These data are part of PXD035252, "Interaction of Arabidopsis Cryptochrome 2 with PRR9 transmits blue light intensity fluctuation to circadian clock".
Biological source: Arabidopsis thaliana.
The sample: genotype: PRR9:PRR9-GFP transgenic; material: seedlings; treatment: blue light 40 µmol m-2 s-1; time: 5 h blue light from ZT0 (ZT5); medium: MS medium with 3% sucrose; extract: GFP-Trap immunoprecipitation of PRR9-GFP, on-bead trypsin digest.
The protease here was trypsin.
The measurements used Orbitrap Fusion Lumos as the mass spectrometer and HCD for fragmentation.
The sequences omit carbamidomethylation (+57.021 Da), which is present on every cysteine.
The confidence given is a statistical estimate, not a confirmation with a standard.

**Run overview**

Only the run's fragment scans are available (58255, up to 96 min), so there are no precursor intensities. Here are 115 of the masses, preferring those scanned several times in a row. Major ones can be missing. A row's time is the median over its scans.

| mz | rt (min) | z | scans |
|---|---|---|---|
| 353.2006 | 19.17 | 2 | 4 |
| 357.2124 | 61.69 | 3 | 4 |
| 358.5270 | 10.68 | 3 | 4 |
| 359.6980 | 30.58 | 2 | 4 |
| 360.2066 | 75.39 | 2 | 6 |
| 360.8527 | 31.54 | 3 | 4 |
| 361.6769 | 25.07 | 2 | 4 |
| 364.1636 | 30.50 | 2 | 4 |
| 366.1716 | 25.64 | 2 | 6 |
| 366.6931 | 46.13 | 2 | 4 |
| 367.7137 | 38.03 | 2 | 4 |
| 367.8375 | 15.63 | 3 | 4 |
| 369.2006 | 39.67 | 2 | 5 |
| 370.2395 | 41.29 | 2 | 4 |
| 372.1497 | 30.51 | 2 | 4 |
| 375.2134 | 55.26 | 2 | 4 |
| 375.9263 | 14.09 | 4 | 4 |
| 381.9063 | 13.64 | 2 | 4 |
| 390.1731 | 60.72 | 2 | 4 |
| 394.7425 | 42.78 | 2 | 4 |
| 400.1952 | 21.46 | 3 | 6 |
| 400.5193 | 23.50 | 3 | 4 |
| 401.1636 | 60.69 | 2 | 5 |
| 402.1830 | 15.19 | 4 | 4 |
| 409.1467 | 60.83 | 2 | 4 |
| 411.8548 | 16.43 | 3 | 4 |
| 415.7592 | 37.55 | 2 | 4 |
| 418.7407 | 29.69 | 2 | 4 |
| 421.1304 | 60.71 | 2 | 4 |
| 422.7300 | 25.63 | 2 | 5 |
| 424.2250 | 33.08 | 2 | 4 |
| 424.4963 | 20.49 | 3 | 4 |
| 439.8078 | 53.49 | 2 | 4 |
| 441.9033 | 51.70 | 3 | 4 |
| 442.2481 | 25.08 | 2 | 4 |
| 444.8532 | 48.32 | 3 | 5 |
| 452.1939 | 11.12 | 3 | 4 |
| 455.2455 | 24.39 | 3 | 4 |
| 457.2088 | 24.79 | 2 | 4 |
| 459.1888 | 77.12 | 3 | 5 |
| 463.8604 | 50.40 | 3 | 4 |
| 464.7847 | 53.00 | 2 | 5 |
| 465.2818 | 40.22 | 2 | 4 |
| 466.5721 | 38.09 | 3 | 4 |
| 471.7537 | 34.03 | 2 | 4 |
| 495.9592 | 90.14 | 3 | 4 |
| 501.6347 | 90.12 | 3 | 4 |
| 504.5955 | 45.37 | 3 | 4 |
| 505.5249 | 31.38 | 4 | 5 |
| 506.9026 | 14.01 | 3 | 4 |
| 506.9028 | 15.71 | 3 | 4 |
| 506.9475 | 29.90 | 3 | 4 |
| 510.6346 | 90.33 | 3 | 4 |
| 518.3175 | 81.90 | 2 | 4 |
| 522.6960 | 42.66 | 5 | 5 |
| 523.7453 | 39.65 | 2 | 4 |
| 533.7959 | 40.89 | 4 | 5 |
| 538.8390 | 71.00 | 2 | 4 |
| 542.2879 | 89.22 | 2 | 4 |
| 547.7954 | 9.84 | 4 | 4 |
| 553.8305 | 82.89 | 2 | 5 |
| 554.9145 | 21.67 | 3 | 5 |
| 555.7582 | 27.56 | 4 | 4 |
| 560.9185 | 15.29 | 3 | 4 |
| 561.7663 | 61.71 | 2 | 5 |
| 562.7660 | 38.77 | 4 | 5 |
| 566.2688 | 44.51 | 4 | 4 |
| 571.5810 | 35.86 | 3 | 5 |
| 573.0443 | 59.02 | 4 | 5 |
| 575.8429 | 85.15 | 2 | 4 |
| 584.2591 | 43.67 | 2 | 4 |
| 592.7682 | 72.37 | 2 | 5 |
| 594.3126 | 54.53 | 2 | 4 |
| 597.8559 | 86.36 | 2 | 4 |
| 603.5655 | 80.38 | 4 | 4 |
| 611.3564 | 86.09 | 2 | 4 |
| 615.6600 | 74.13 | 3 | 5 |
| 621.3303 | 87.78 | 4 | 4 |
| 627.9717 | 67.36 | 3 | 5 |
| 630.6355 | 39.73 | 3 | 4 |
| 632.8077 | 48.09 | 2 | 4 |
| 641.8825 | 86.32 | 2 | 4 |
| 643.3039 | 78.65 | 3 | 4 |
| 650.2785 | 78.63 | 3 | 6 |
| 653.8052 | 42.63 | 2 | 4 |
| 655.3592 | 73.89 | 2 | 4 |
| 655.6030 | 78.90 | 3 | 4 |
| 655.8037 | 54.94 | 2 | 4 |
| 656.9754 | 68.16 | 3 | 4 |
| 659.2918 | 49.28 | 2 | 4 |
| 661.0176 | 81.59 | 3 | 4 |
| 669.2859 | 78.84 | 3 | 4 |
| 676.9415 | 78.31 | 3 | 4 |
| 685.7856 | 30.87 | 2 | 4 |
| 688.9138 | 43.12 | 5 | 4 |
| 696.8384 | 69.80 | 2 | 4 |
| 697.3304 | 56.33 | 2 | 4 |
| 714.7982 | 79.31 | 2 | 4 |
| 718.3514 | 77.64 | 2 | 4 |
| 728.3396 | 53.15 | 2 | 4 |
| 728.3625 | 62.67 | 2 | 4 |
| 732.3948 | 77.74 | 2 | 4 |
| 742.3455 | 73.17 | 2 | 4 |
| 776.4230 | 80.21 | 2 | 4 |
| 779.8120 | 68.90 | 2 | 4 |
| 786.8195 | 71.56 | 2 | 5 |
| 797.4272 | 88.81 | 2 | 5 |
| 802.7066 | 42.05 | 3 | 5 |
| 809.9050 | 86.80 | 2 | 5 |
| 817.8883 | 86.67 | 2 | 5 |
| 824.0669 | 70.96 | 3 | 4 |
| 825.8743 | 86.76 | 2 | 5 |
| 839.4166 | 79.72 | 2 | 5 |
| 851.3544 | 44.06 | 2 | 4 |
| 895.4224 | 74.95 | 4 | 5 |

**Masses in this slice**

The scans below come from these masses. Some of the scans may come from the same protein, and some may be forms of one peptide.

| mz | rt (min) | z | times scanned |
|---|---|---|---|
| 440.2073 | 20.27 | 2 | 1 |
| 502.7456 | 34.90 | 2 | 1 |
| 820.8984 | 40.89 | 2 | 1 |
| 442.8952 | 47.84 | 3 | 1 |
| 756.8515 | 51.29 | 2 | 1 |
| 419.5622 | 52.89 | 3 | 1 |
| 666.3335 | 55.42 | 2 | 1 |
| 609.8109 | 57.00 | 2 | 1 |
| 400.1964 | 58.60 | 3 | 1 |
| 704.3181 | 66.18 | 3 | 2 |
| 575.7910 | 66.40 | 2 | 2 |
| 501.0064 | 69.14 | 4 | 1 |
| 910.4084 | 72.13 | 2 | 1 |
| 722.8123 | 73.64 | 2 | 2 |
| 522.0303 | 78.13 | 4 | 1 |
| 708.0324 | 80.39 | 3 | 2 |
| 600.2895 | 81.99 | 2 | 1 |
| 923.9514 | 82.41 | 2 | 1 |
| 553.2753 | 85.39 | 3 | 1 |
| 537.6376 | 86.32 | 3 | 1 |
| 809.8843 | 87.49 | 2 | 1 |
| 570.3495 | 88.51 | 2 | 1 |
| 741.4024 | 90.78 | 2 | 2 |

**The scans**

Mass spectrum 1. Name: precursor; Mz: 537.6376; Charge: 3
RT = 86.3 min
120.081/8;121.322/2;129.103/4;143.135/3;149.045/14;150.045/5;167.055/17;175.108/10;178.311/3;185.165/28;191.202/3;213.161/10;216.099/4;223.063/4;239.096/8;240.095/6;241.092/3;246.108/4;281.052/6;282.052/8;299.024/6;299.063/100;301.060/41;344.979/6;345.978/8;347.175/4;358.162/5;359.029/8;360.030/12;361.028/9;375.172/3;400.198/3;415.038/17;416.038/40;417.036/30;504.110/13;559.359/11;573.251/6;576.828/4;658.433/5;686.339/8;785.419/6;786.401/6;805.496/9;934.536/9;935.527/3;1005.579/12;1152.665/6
Matched peaks: {"185.165": "a2", "1005.579": "y9", "559.359": "y5", "213.161": "b2", "934.536": "y8", "805.496": "y7", "120.081": "imm(F)", "658.433": "y6", "576.828": "y10^2", "129.103": "y1-18"}
Sequences that fit:
  VLSGTFAEFVGNLKK via the M+1 peak (0.99)

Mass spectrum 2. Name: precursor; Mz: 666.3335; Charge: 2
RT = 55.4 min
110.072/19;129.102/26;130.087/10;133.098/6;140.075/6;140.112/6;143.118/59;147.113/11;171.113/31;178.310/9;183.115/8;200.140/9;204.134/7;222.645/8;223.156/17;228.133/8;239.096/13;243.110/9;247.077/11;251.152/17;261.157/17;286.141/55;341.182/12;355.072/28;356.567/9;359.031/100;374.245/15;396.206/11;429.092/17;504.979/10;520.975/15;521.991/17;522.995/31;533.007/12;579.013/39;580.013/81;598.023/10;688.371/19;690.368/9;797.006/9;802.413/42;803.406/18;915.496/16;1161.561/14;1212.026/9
Matched peaks: {"143.118": "a2", "286.141": "b3", "802.413": "y8", "171.113": "b2", "129.102": "y1-18", "688.371": "y7", "261.157": "y3", "915.496": "y9", "374.245": "y4", "1161.561": "y11", "147.113": "y1", "130.087": "y1-17", "228.133": "int. IGG", "204.134": "y2"}
Sequences that fit:
  VADMLNGEQIGGK (0.99)

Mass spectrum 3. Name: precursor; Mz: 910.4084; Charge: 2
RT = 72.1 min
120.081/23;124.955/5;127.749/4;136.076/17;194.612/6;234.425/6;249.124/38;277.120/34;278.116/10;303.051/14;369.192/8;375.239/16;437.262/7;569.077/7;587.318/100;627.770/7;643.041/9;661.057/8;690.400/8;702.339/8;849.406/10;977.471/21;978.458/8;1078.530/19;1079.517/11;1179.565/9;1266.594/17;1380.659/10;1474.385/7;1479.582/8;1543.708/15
Matched peaks: {"587.318": "y5", "249.124": "a2", "277.120": "b2", "120.081": "imm(F)", "977.471": "y9", "1078.530": "y10", "1266.594": "y12", "136.076": "imm(Y)", "375.239": "y3", "1543.708": "y14", "849.406": "y7", "1380.659": "y13", "278.116": "int. YN", "1179.565": "y11", "369.192": "int. PDR", "702.339": "y6"}
Sequences that fit:
  FEYNSTTGAFDPDRVT (0.99)

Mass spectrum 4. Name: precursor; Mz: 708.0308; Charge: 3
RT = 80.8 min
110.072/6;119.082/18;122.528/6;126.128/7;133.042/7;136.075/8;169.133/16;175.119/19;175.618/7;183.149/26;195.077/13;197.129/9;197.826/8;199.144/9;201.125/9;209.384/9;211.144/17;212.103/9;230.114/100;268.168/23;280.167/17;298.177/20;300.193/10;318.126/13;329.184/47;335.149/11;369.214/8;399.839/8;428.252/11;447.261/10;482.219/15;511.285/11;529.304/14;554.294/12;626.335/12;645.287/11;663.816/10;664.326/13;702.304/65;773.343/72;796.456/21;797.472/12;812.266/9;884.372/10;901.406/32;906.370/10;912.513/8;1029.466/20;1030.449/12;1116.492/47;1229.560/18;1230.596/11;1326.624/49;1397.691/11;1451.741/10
Matched peaks: {"230.114": "b2", "773.343": "y6", "702.304": "y5", "1326.624": "y11", "329.184": "b3", "1116.492": "y9", "901.406": "y7", "183.149": "int. PL-28", "268.168": "int. PVA", "796.456": "b8", "298.177": "int. VTP", "1029.466": "y8", "175.119": "y1", "1229.560": "y10", "211.144": "int. PL", "280.167": "int. VTP-18", "169.133": "int. PV-28", "482.219": "y3", "529.304": "b5", "318.126": "y2-17", "554.294": "int. PLSQQ", "511.285": "b5-18", "428.252": "b4", "645.287": "y4", "335.149": "y2", "1397.691": "y12", "300.193": "int. VVT", "663.816": "y11^2", "884.372": "y7-17", "197.129": "int. PV", "201.125": "int. VT", "212.103": "b2-18", "199.144": "int. VV", "369.214": "int. TPVA", "136.075": "imm(Y)", "133.042": "imm(C(cam))"}
Sequences that fit:
  TQVVTPVAPLSQQAGYFCR (0.99)

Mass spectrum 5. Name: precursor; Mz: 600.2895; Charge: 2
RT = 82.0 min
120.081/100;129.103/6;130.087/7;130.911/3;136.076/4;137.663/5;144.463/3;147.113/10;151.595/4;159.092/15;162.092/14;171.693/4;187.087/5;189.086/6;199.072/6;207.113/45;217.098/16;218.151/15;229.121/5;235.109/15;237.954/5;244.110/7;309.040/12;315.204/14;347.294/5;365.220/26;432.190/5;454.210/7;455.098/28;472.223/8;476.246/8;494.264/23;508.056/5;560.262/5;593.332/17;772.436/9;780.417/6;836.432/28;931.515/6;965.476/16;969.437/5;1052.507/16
Matched peaks: {"120.081": "imm(F)", "207.113": "a2", "836.432": "y7", "365.220": "y3", "494.264": "y4", "593.332": "y5", "965.476": "y8", "217.098": "b2-18", "1052.507": "y9", "235.109": "b2", "159.092": "imm(W)", "218.151": "y2", "147.113": "y1", "472.223": "int. EGWV", "244.110": "int. GW", "130.087": "y1-17", "129.103": "y1-18", "229.121": "int. VE"}
Sequences that fit:
  FSEGWVEFAK (0.99)

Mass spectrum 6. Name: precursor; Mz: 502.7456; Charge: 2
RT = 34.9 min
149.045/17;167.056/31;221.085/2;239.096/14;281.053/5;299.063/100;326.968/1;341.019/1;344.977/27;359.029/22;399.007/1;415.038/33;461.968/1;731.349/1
Matched peaks: {"731.349": "y6"}
Sequences that fit:
  SSVCDIAPR (0.60)

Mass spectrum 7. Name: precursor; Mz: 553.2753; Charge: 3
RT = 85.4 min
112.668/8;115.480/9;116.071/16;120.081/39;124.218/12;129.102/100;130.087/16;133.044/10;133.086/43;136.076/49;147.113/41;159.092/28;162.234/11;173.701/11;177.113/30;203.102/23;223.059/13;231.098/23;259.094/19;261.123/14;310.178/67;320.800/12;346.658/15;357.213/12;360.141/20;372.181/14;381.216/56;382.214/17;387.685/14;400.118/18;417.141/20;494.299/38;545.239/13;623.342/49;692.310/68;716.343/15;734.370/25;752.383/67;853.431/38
Matched peaks: {"129.102": "y1-18", "692.310": "b5", "752.383": "y6", "310.178": "y2", "381.216": "y3", "136.076": "imm(Y)", "623.342": "y5", "147.113": "y1", "120.081": "imm(F)", "494.299": "y4", "853.431": "y7", "159.092": "imm(W)", "734.370": "y6-18", "231.098": "int. TE", "203.102": "int. TE-28", "360.141": "int. TEE", "417.141": "int. WDD", "259.094": "int. EE", "130.087": "y1-17", "346.658": "b5^2", "372.181": "int. EEI", "545.239": "int. KWDD"}
Sequences that fit:
  FKWDDLTEEIAYK (0.99)

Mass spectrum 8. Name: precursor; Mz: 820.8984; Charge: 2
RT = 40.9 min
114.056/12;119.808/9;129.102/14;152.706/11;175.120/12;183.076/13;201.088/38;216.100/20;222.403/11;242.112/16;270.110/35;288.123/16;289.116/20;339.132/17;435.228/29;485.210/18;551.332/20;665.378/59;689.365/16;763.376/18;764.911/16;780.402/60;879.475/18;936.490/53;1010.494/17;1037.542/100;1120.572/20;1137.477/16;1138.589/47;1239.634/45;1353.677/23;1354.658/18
Matched peaks: {"1037.542": "y9", "780.402": "y6", "665.378": "y5", "936.490": "y8", "1138.589": "y10", "1239.634": "y11", "201.088": "b2", "270.110": "b3-18", "1353.677": "y12", "216.100": "int. NT", "1120.572": "y10-18", "289.116": "int. SSN", "551.332": "y4", "879.475": "y7", "763.376": "y6-17", "288.123": "b3", "129.102": "y1-18", "183.076": "b2-18", "114.056": "b1"}
Sequences that fit:
  [+42.0106]-ASSNTTTGVDNTFRK (0.99)

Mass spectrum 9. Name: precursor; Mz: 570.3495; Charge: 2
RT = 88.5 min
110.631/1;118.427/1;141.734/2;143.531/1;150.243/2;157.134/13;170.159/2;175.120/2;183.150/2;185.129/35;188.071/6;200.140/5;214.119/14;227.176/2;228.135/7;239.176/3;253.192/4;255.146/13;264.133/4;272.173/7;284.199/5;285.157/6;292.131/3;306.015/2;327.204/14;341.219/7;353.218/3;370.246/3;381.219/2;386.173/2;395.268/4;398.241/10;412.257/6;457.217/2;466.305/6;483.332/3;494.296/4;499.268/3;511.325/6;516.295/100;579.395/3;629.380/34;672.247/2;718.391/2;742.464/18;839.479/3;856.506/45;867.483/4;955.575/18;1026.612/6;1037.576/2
Matched peaks: {"516.295": "y4", "856.506": "y7", "185.129": "b2", "629.380": "y5", "742.464": "y6", "955.575": "y8", "214.119": "int. VN", "327.204": "int. VNL", "255.146": "y2-17", "157.134": "a2", "398.241": "b4", "341.219": "int. NLI", "228.135": "int. NL", "272.173": "y2", "511.325": "b5", "285.157": "int. AVN", "1026.612": "y9", "284.199": "b3", "200.140": "int. NL-28", "494.296": "b5-17", "370.246": "a4", "839.479": "y7-17", "483.332": "a5", "499.268": "y4-17", "175.120": "y1", "381.219": "b4-17", "227.176": "int. LI"}
Sequences that fit:
  LAVNLIPFPR (0.99)

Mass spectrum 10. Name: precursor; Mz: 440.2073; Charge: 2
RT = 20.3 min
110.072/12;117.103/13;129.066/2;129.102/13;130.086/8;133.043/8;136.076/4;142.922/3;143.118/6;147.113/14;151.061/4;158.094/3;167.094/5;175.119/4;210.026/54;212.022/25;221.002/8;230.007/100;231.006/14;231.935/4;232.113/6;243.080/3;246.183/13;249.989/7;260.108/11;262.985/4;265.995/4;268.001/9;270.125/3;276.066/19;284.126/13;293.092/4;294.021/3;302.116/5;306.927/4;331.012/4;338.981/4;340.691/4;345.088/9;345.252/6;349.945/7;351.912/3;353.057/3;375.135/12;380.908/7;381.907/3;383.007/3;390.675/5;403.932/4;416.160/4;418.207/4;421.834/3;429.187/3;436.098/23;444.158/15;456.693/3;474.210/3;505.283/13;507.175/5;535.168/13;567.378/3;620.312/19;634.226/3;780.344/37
Matched peaks: {"780.344": "y6", "436.098": "int. CDC", "620.312": "y5", "147.113": "y1", "246.183": "y2", "505.283": "y4", "129.102": "y1-18", "535.168": "b4", "375.135": "b3", "260.108": "b2", "130.086": "y1-17", "133.043": "imm(C(cam))", "232.113": "a2", "345.252": "y3", "507.175": "a4", "390.675": "y6^2"}
Sequences that fit:
  VCDCVVK (0.99)

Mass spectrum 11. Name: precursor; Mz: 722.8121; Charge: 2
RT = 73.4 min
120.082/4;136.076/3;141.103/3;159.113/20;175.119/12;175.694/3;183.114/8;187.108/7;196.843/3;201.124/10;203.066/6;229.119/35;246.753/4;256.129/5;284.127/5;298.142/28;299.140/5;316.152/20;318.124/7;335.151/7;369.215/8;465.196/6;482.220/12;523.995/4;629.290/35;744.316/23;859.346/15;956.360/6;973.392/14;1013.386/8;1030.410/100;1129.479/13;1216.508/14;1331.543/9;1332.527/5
Matched peaks: {"1030.410": "y8", "629.290": "y4", "229.119": "b2", "298.142": "b3-18", "744.316": "y5", "159.113": "int. SV-28", "316.152": "b3", "859.346": "y6", "1216.508": "y10", "973.392": "y7", "1129.479": "y9", "175.119": "y1", "482.220": "y3", "201.124": "a2", "1331.543": "y11", "1013.386": "y8-17", "187.108": "int. SV", "335.151": "y2", "318.124": "y2-17", "465.196": "y3-17", "956.360": "y7-17", "203.066": "int. DS", "120.082": "imm(F)"}
Sequences that fit:
  LDSVGNDDFFCR (0.99)

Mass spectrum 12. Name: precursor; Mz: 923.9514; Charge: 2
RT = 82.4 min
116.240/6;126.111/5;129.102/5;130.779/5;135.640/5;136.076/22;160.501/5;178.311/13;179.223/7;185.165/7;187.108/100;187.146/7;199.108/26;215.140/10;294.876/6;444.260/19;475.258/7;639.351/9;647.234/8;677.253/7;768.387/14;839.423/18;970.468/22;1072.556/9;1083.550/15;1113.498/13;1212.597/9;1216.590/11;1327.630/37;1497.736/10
Matched peaks: {"187.108": "y2", "1327.630": "b12", "970.468": "b9", "136.076": "imm(Y)", "839.423": "b8", "1083.550": "b10", "768.387": "b7", "215.140": "b2", "1497.736": "b14", "1212.597": "b11", "639.351": "b6", "187.146": "a2"}
Sequences that fit:
  TLTSVHEAMLEDVAYPA (0.99)

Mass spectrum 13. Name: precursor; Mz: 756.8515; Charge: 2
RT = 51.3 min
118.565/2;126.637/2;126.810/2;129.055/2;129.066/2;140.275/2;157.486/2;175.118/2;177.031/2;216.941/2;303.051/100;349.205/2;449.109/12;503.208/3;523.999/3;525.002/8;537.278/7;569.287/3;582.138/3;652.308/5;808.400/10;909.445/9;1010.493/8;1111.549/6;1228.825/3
Relative to scan 8, the neutral mass is about 128.09 Da lighter. Shifted by that mass: that scan's y5 to 537.278 (y4 here), y6 to 652.308 (y5 here), y8 to 808.400 (y7 here), y9 to 909.445 (y8 here), y10 to 1010.493 (y9 here).
Matched peaks: {"808.400": "y7", "909.445": "y8", "1010.493": "y9", "537.278": "y4", "1111.549": "y10", "652.308": "y5", "503.208": "b5", "175.118": "y1"}
Sequences that fit:
  [+42.0106]-ASSNTTTGVDNTFR (0.99)

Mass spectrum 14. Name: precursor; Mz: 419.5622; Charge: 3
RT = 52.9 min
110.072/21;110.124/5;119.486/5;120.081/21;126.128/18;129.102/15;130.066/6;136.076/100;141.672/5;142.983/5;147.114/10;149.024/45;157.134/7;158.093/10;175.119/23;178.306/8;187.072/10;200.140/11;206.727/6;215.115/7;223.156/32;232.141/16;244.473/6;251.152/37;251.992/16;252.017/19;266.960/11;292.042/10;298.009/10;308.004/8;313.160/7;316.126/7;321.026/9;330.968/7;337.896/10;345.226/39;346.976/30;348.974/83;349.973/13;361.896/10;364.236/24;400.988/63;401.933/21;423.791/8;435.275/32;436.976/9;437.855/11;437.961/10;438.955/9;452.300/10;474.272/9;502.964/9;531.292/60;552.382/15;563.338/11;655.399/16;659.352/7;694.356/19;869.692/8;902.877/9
Matched peaks: {"136.076": "imm(Y)", "531.292": "y5", "345.226": "y3", "251.152": "b2", "435.275": "b4", "223.156": "a2", "364.236": "b3", "175.119": "y1", "110.072": "imm(H)", "694.356": "y6", "232.141": "y2", "563.338": "b5", "158.093": "y1-17", "187.072": "int. GE", "474.272": "y4", "215.115": "y2-17"}
Sequences that fit:
  HILAQYGELGR (0.99)

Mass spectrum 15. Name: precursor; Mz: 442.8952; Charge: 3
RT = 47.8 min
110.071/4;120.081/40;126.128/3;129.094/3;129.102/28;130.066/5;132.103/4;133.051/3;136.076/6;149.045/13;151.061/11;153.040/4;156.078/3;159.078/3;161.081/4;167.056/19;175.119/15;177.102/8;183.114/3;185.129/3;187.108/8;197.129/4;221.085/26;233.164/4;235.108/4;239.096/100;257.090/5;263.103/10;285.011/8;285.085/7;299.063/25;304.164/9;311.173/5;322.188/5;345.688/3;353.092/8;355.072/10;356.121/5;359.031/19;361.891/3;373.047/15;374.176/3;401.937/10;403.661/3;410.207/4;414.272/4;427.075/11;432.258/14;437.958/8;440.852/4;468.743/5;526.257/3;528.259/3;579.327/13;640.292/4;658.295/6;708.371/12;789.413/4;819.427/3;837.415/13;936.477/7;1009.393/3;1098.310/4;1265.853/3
Matched peaks: {"120.081": "imm(F)", "175.119": "y1", "432.258": "y3", "579.327": "y4", "837.415": "y6", "708.371": "y5", "304.164": "y2", "936.477": "y7", "468.743": "y7^2", "410.207": "y6-18^2", "526.257": "y8^2", "374.176": "b3-17", "345.688": "y5-18^2"}
Sequences that fit:
  KFDVEEFKER (0.99)

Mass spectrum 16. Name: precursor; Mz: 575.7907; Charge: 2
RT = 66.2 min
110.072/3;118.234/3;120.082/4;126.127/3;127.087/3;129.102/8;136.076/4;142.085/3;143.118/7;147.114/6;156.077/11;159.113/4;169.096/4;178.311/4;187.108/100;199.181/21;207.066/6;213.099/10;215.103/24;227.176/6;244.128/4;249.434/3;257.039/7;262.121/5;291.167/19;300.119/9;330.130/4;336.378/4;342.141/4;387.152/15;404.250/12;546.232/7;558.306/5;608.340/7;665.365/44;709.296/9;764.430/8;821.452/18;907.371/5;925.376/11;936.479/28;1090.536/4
Matched peaks: {"187.108": "a2", "665.365": "y7", "936.479": "y10", "215.103": "b2", "291.167": "y3", "821.452": "y9", "387.152": "b4", "404.250": "y4", "764.430": "y8", "129.102": "y1-18", "608.340": "y6", "147.114": "y1", "262.121": "int. GGF", "120.082": "imm(F)", "330.130": "b3"}
Sequences that fit:
  DVDGVGGFIGSK (0.99)

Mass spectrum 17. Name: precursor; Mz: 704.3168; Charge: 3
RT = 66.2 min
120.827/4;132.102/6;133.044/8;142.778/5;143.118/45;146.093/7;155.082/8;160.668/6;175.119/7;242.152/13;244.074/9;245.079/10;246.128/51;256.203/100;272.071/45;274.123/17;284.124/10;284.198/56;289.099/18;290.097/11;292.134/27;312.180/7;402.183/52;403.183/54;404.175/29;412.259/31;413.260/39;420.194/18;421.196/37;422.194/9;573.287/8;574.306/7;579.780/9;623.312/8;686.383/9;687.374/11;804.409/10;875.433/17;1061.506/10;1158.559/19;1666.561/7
Matched peaks: {"246.128": "a2", "1158.559": "y10", "875.433": "y7", "274.123": "b2", "804.409": "y6", "1061.506": "y9", "579.780": "y10^2", "133.044": "a1", "574.306": "y4", "312.180": "y2", "175.119": "y1"}
Sequences that fit:
  CIIQYDCPGEATEYVHR (0.98)

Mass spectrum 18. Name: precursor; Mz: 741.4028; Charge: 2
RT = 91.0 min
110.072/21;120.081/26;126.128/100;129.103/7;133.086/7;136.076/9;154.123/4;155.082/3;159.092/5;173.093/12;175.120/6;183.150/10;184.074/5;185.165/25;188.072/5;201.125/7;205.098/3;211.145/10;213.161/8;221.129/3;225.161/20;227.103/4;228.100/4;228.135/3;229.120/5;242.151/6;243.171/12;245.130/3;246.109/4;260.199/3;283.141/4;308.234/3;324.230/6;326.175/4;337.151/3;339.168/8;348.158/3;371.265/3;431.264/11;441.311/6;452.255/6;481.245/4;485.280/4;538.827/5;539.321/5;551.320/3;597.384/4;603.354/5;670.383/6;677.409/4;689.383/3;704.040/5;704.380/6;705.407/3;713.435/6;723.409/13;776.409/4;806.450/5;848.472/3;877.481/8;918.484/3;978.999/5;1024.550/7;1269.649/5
Matched peaks: {"120.081": "imm(F)", "185.165": "a2", "243.171": "y2-17", "431.264": "y4", "877.481": "y8", "213.161": "b2", "129.103": "y1-18", "1024.550": "y9", "806.450": "y7", "1269.649": "y12", "677.409": "y6", "246.109": "int. SGT", "228.100": "int. SGT-18", "260.199": "y2", "348.158": "int. FAE"}
Sequences that fit:
  VLSGTFAEFVGNLK (0.99)

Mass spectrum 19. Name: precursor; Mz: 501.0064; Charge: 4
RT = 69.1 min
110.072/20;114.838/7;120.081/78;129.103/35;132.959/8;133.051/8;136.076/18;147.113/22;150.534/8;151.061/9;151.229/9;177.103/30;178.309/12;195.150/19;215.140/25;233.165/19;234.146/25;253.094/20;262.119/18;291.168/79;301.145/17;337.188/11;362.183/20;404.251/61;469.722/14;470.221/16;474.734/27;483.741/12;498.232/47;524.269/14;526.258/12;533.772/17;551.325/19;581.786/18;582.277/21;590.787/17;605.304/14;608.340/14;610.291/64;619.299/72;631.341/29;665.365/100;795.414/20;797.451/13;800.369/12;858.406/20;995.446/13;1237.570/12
Compared with scan 16, the neutral mass is about 850.43 Da heavier. Recurring here: scan 16's y1, y3, y4, y6 and y7. Moved by the same mass: that scan's b4 to 1237.570 (b11 here).
Matched peaks: {"665.365": "y7", "291.168": "y3", "120.081": "imm(F)", "619.299": "b11^2", "610.291": "b11-18^2", "404.251": "y4", "129.103": "y1-18", "474.734": "b8-18^2", "215.140": "a2", "234.146": "y2", "147.113": "y1", "582.277": "b10-17^2", "110.072": "imm(H)", "362.183": "b3-18", "253.094": "int. HD", "551.325": "y5", "581.786": "b10-18^2", "262.119": "int. GGF", "590.787": "b10^2", "524.269": "b9-18^2", "608.340": "y6", "1237.570": "b11", "483.741": "b8^2"}
Sequences that fit:
  EIHDSIRDVDGVGGFIGSK (0.99)

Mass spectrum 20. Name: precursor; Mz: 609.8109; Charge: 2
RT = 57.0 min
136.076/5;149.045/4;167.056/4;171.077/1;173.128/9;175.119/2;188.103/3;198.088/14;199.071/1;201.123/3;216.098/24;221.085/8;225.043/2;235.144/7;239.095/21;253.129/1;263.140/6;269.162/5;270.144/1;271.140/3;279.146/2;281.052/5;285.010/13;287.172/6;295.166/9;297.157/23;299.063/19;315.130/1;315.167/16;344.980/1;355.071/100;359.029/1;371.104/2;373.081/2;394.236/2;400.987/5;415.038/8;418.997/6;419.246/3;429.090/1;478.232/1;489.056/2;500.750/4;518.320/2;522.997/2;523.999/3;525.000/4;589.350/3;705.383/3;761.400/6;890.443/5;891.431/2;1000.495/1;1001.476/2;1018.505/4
Matched peaks: {"173.128": "a2", "761.400": "y7", "890.443": "y8", "1018.505": "y9", "500.750": "y9-18^2", "201.123": "b2", "419.246": "y3", "589.350": "y5", "1001.476": "y9-17", "175.119": "y1", "518.320": "y4", "1000.495": "y9-18"}
Sequences that fit:
  SIQEGDAVLMR (0.90)

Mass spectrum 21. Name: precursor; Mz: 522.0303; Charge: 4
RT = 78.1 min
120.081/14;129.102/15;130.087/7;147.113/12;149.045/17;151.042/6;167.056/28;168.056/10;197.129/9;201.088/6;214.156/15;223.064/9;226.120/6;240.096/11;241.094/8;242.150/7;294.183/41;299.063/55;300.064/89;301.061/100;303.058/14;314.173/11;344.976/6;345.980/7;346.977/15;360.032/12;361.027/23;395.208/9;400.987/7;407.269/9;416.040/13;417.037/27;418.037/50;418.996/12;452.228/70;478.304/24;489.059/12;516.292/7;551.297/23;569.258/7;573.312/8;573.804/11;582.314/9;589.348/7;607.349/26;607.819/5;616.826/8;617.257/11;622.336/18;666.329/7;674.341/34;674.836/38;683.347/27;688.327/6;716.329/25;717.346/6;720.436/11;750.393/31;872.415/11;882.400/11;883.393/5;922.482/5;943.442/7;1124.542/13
Matched peaks: {"294.183": "y2", "674.836": "y12^2", "674.341": "b12-18^2", "683.347": "b12^2", "607.349": "y5", "478.304": "y4", "214.156": "a2", "129.102": "y1-18", "120.081": "imm(F)", "147.113": "y1", "720.436": "y6", "573.804": "b10-17^2", "314.173": "int. LEA", "582.314": "b10^2", "407.269": "y3", "573.312": "b10-18^2", "616.826": "b11-18^2", "130.087": "y1-17", "242.150": "b2", "666.329": "y12-17^2", "516.292": "b9-17^2", "922.482": "y8"}
Sequences that fit:
  QINKPRPVDDSDLEAIFK (0.99)

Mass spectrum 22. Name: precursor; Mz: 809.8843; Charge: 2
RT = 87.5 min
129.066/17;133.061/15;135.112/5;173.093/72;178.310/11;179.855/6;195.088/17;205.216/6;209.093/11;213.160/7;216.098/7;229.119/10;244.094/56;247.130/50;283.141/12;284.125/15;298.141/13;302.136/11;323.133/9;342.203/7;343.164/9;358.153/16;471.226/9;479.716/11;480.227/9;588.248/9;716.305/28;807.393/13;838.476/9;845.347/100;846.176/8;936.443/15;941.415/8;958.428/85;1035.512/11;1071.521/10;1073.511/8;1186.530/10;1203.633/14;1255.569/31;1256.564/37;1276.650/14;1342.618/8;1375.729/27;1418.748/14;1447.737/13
Matched peaks: {"845.347": "b8", "958.428": "b9", "247.130": "y2", "1256.564": "b12-18+i", "1255.569": "b12-18", "716.305": "b7", "129.066": "int. GA", "195.088": "b2", "358.153": "b3", "284.125": "int. DSV-18", "302.136": "int. DSV", "479.716": "b9^2", "1186.530": "b11", "1071.521": "b10", "229.119": "y2-18", "588.248": "b5", "213.160": "int. VL", "342.203": "int. LID"}
Sequences that fit:
  GHYTEGAELIDSVLD (0.99)

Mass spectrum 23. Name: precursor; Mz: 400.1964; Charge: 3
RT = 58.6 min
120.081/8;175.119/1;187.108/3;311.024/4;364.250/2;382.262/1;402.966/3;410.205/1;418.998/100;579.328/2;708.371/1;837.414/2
Relative to scan 15, this peptide measures about 128.10 Da lighter. The peaks in common include scan 15's y1, y4, y5 and y6.
Matched peaks: {"120.081": "imm(F)", "837.414": "y6", "579.328": "y4", "708.371": "y5", "175.119": "y1", "410.205": "y6-18^2"}
Sequences that fit:
  FDVEEFKER (0.90)

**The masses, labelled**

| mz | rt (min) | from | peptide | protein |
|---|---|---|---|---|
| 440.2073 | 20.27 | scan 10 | VCDCVVK | U1-type domain-containing protein (A0A5S9XA42) |
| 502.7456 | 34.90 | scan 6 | SSVCDIAPR (uncertain) | TUBB6, if the peptide is right |
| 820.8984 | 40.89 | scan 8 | [+42.0106]-ASSNTTTGVDNTFRK | U1-type domain-containing protein (A0A5S9XA42) |
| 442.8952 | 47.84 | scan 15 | KFDVEEFKER | U1-type domain-containing protein (A0A5S9XA42) |
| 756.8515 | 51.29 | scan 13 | [+42.0106]-ASSNTTTGVDNTFR | U1-type domain-containing protein (A0A5S9XA42) |
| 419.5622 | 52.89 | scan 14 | HILAQYGELGR | hypothetical protein (A0A7G2ERR2) |
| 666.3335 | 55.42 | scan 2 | VADMLNGEQIGGK | hypothetical protein (A0A7G2ERR2) |
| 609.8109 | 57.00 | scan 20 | SIQEGDAVLMR | SHL |
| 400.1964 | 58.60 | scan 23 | FDVEEFKER | U1-type domain-containing protein (A0A5S9XA42) |
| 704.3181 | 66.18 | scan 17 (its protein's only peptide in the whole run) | CIIQYDCPGEATEYVHR | RH17 (rests on one peptide) |
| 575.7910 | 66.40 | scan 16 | DVDGVGGFIGSK | hypothetical protein (A0A654F6U1) |
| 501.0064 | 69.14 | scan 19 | EIHDSIRDVDGVGGFIGSK | hypothetical protein (A0A654F6U1) |
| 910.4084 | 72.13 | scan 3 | FEYNSTTGAFDPDRVT | SHL |
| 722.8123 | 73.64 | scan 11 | LDSVGNDDFFCR | SHL |
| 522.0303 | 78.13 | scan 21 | QINKPRPVDDSDLEAIFK | hypothetical protein (A0A654F6U1) |
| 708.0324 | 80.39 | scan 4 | TQVVTPVAPLSQQAGYFCR | U1-type domain-containing protein (A0A5S9XA42) |
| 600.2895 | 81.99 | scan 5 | FSEGWVEFAK | hypothetical protein (A0A7G2ERR2) |
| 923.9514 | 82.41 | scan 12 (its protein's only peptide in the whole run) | TLTSVHEAMLEDVAYPA | RPS7B (rests on one peptide) |
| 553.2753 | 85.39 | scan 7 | FKWDDLTEEIAYK | hypothetical protein (A0A7G2ERR2) |
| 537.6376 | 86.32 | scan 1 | VLSGTFAEFVGNLKK via the M+1 peak | hypothetical protein (A0A654F6U1) |
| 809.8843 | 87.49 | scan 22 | GHYTEGAELIDSVLD | TUBB7 (or a close relative) |
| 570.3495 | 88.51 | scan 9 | LAVNLIPFPR | TUBB7 (or a close relative) |
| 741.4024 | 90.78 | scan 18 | VLSGTFAEFVGNLK | hypothetical protein (A0A654F6U1) |

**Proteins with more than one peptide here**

- Scans 1, 16, 18, 19 and 21: 5 peptides of hypothetical protein (At3g09210, A0A654F6U1). These scans cover residues 167-185, 192-209 and 285-299 of its 333 residues.
- Scans 2, 5, 7 and 14: 4 peptides of hypothetical protein (AT9943_LOCUS13796, A0A7G2ERR2). These scans cover residues 167-177, 202-211, 218-230 and 248-260 of its 356 residues.
- Scans 3, 11 and 20: 3 peptides of Chromatin remodeling protein SHL (SHL, Q9FEN9). These scans cover residues 22-32 and 112-139 of its 228 residues.
- Scans 4, 8, 10, 13, 15 and 23: 6 peptides of U1-type domain-containing protein (C24_LOCUS11720, A0A5S9XA42). These scans cover residues 2-26 and 68-93 of its 202 residues.
- Scans 9 and 22: 2 peptides of Tubulin beta-7 chain (TUBB7, P29515). These scans cover residues 104-118 and 253-262 of its 449 residues. Each could also come from a close relative.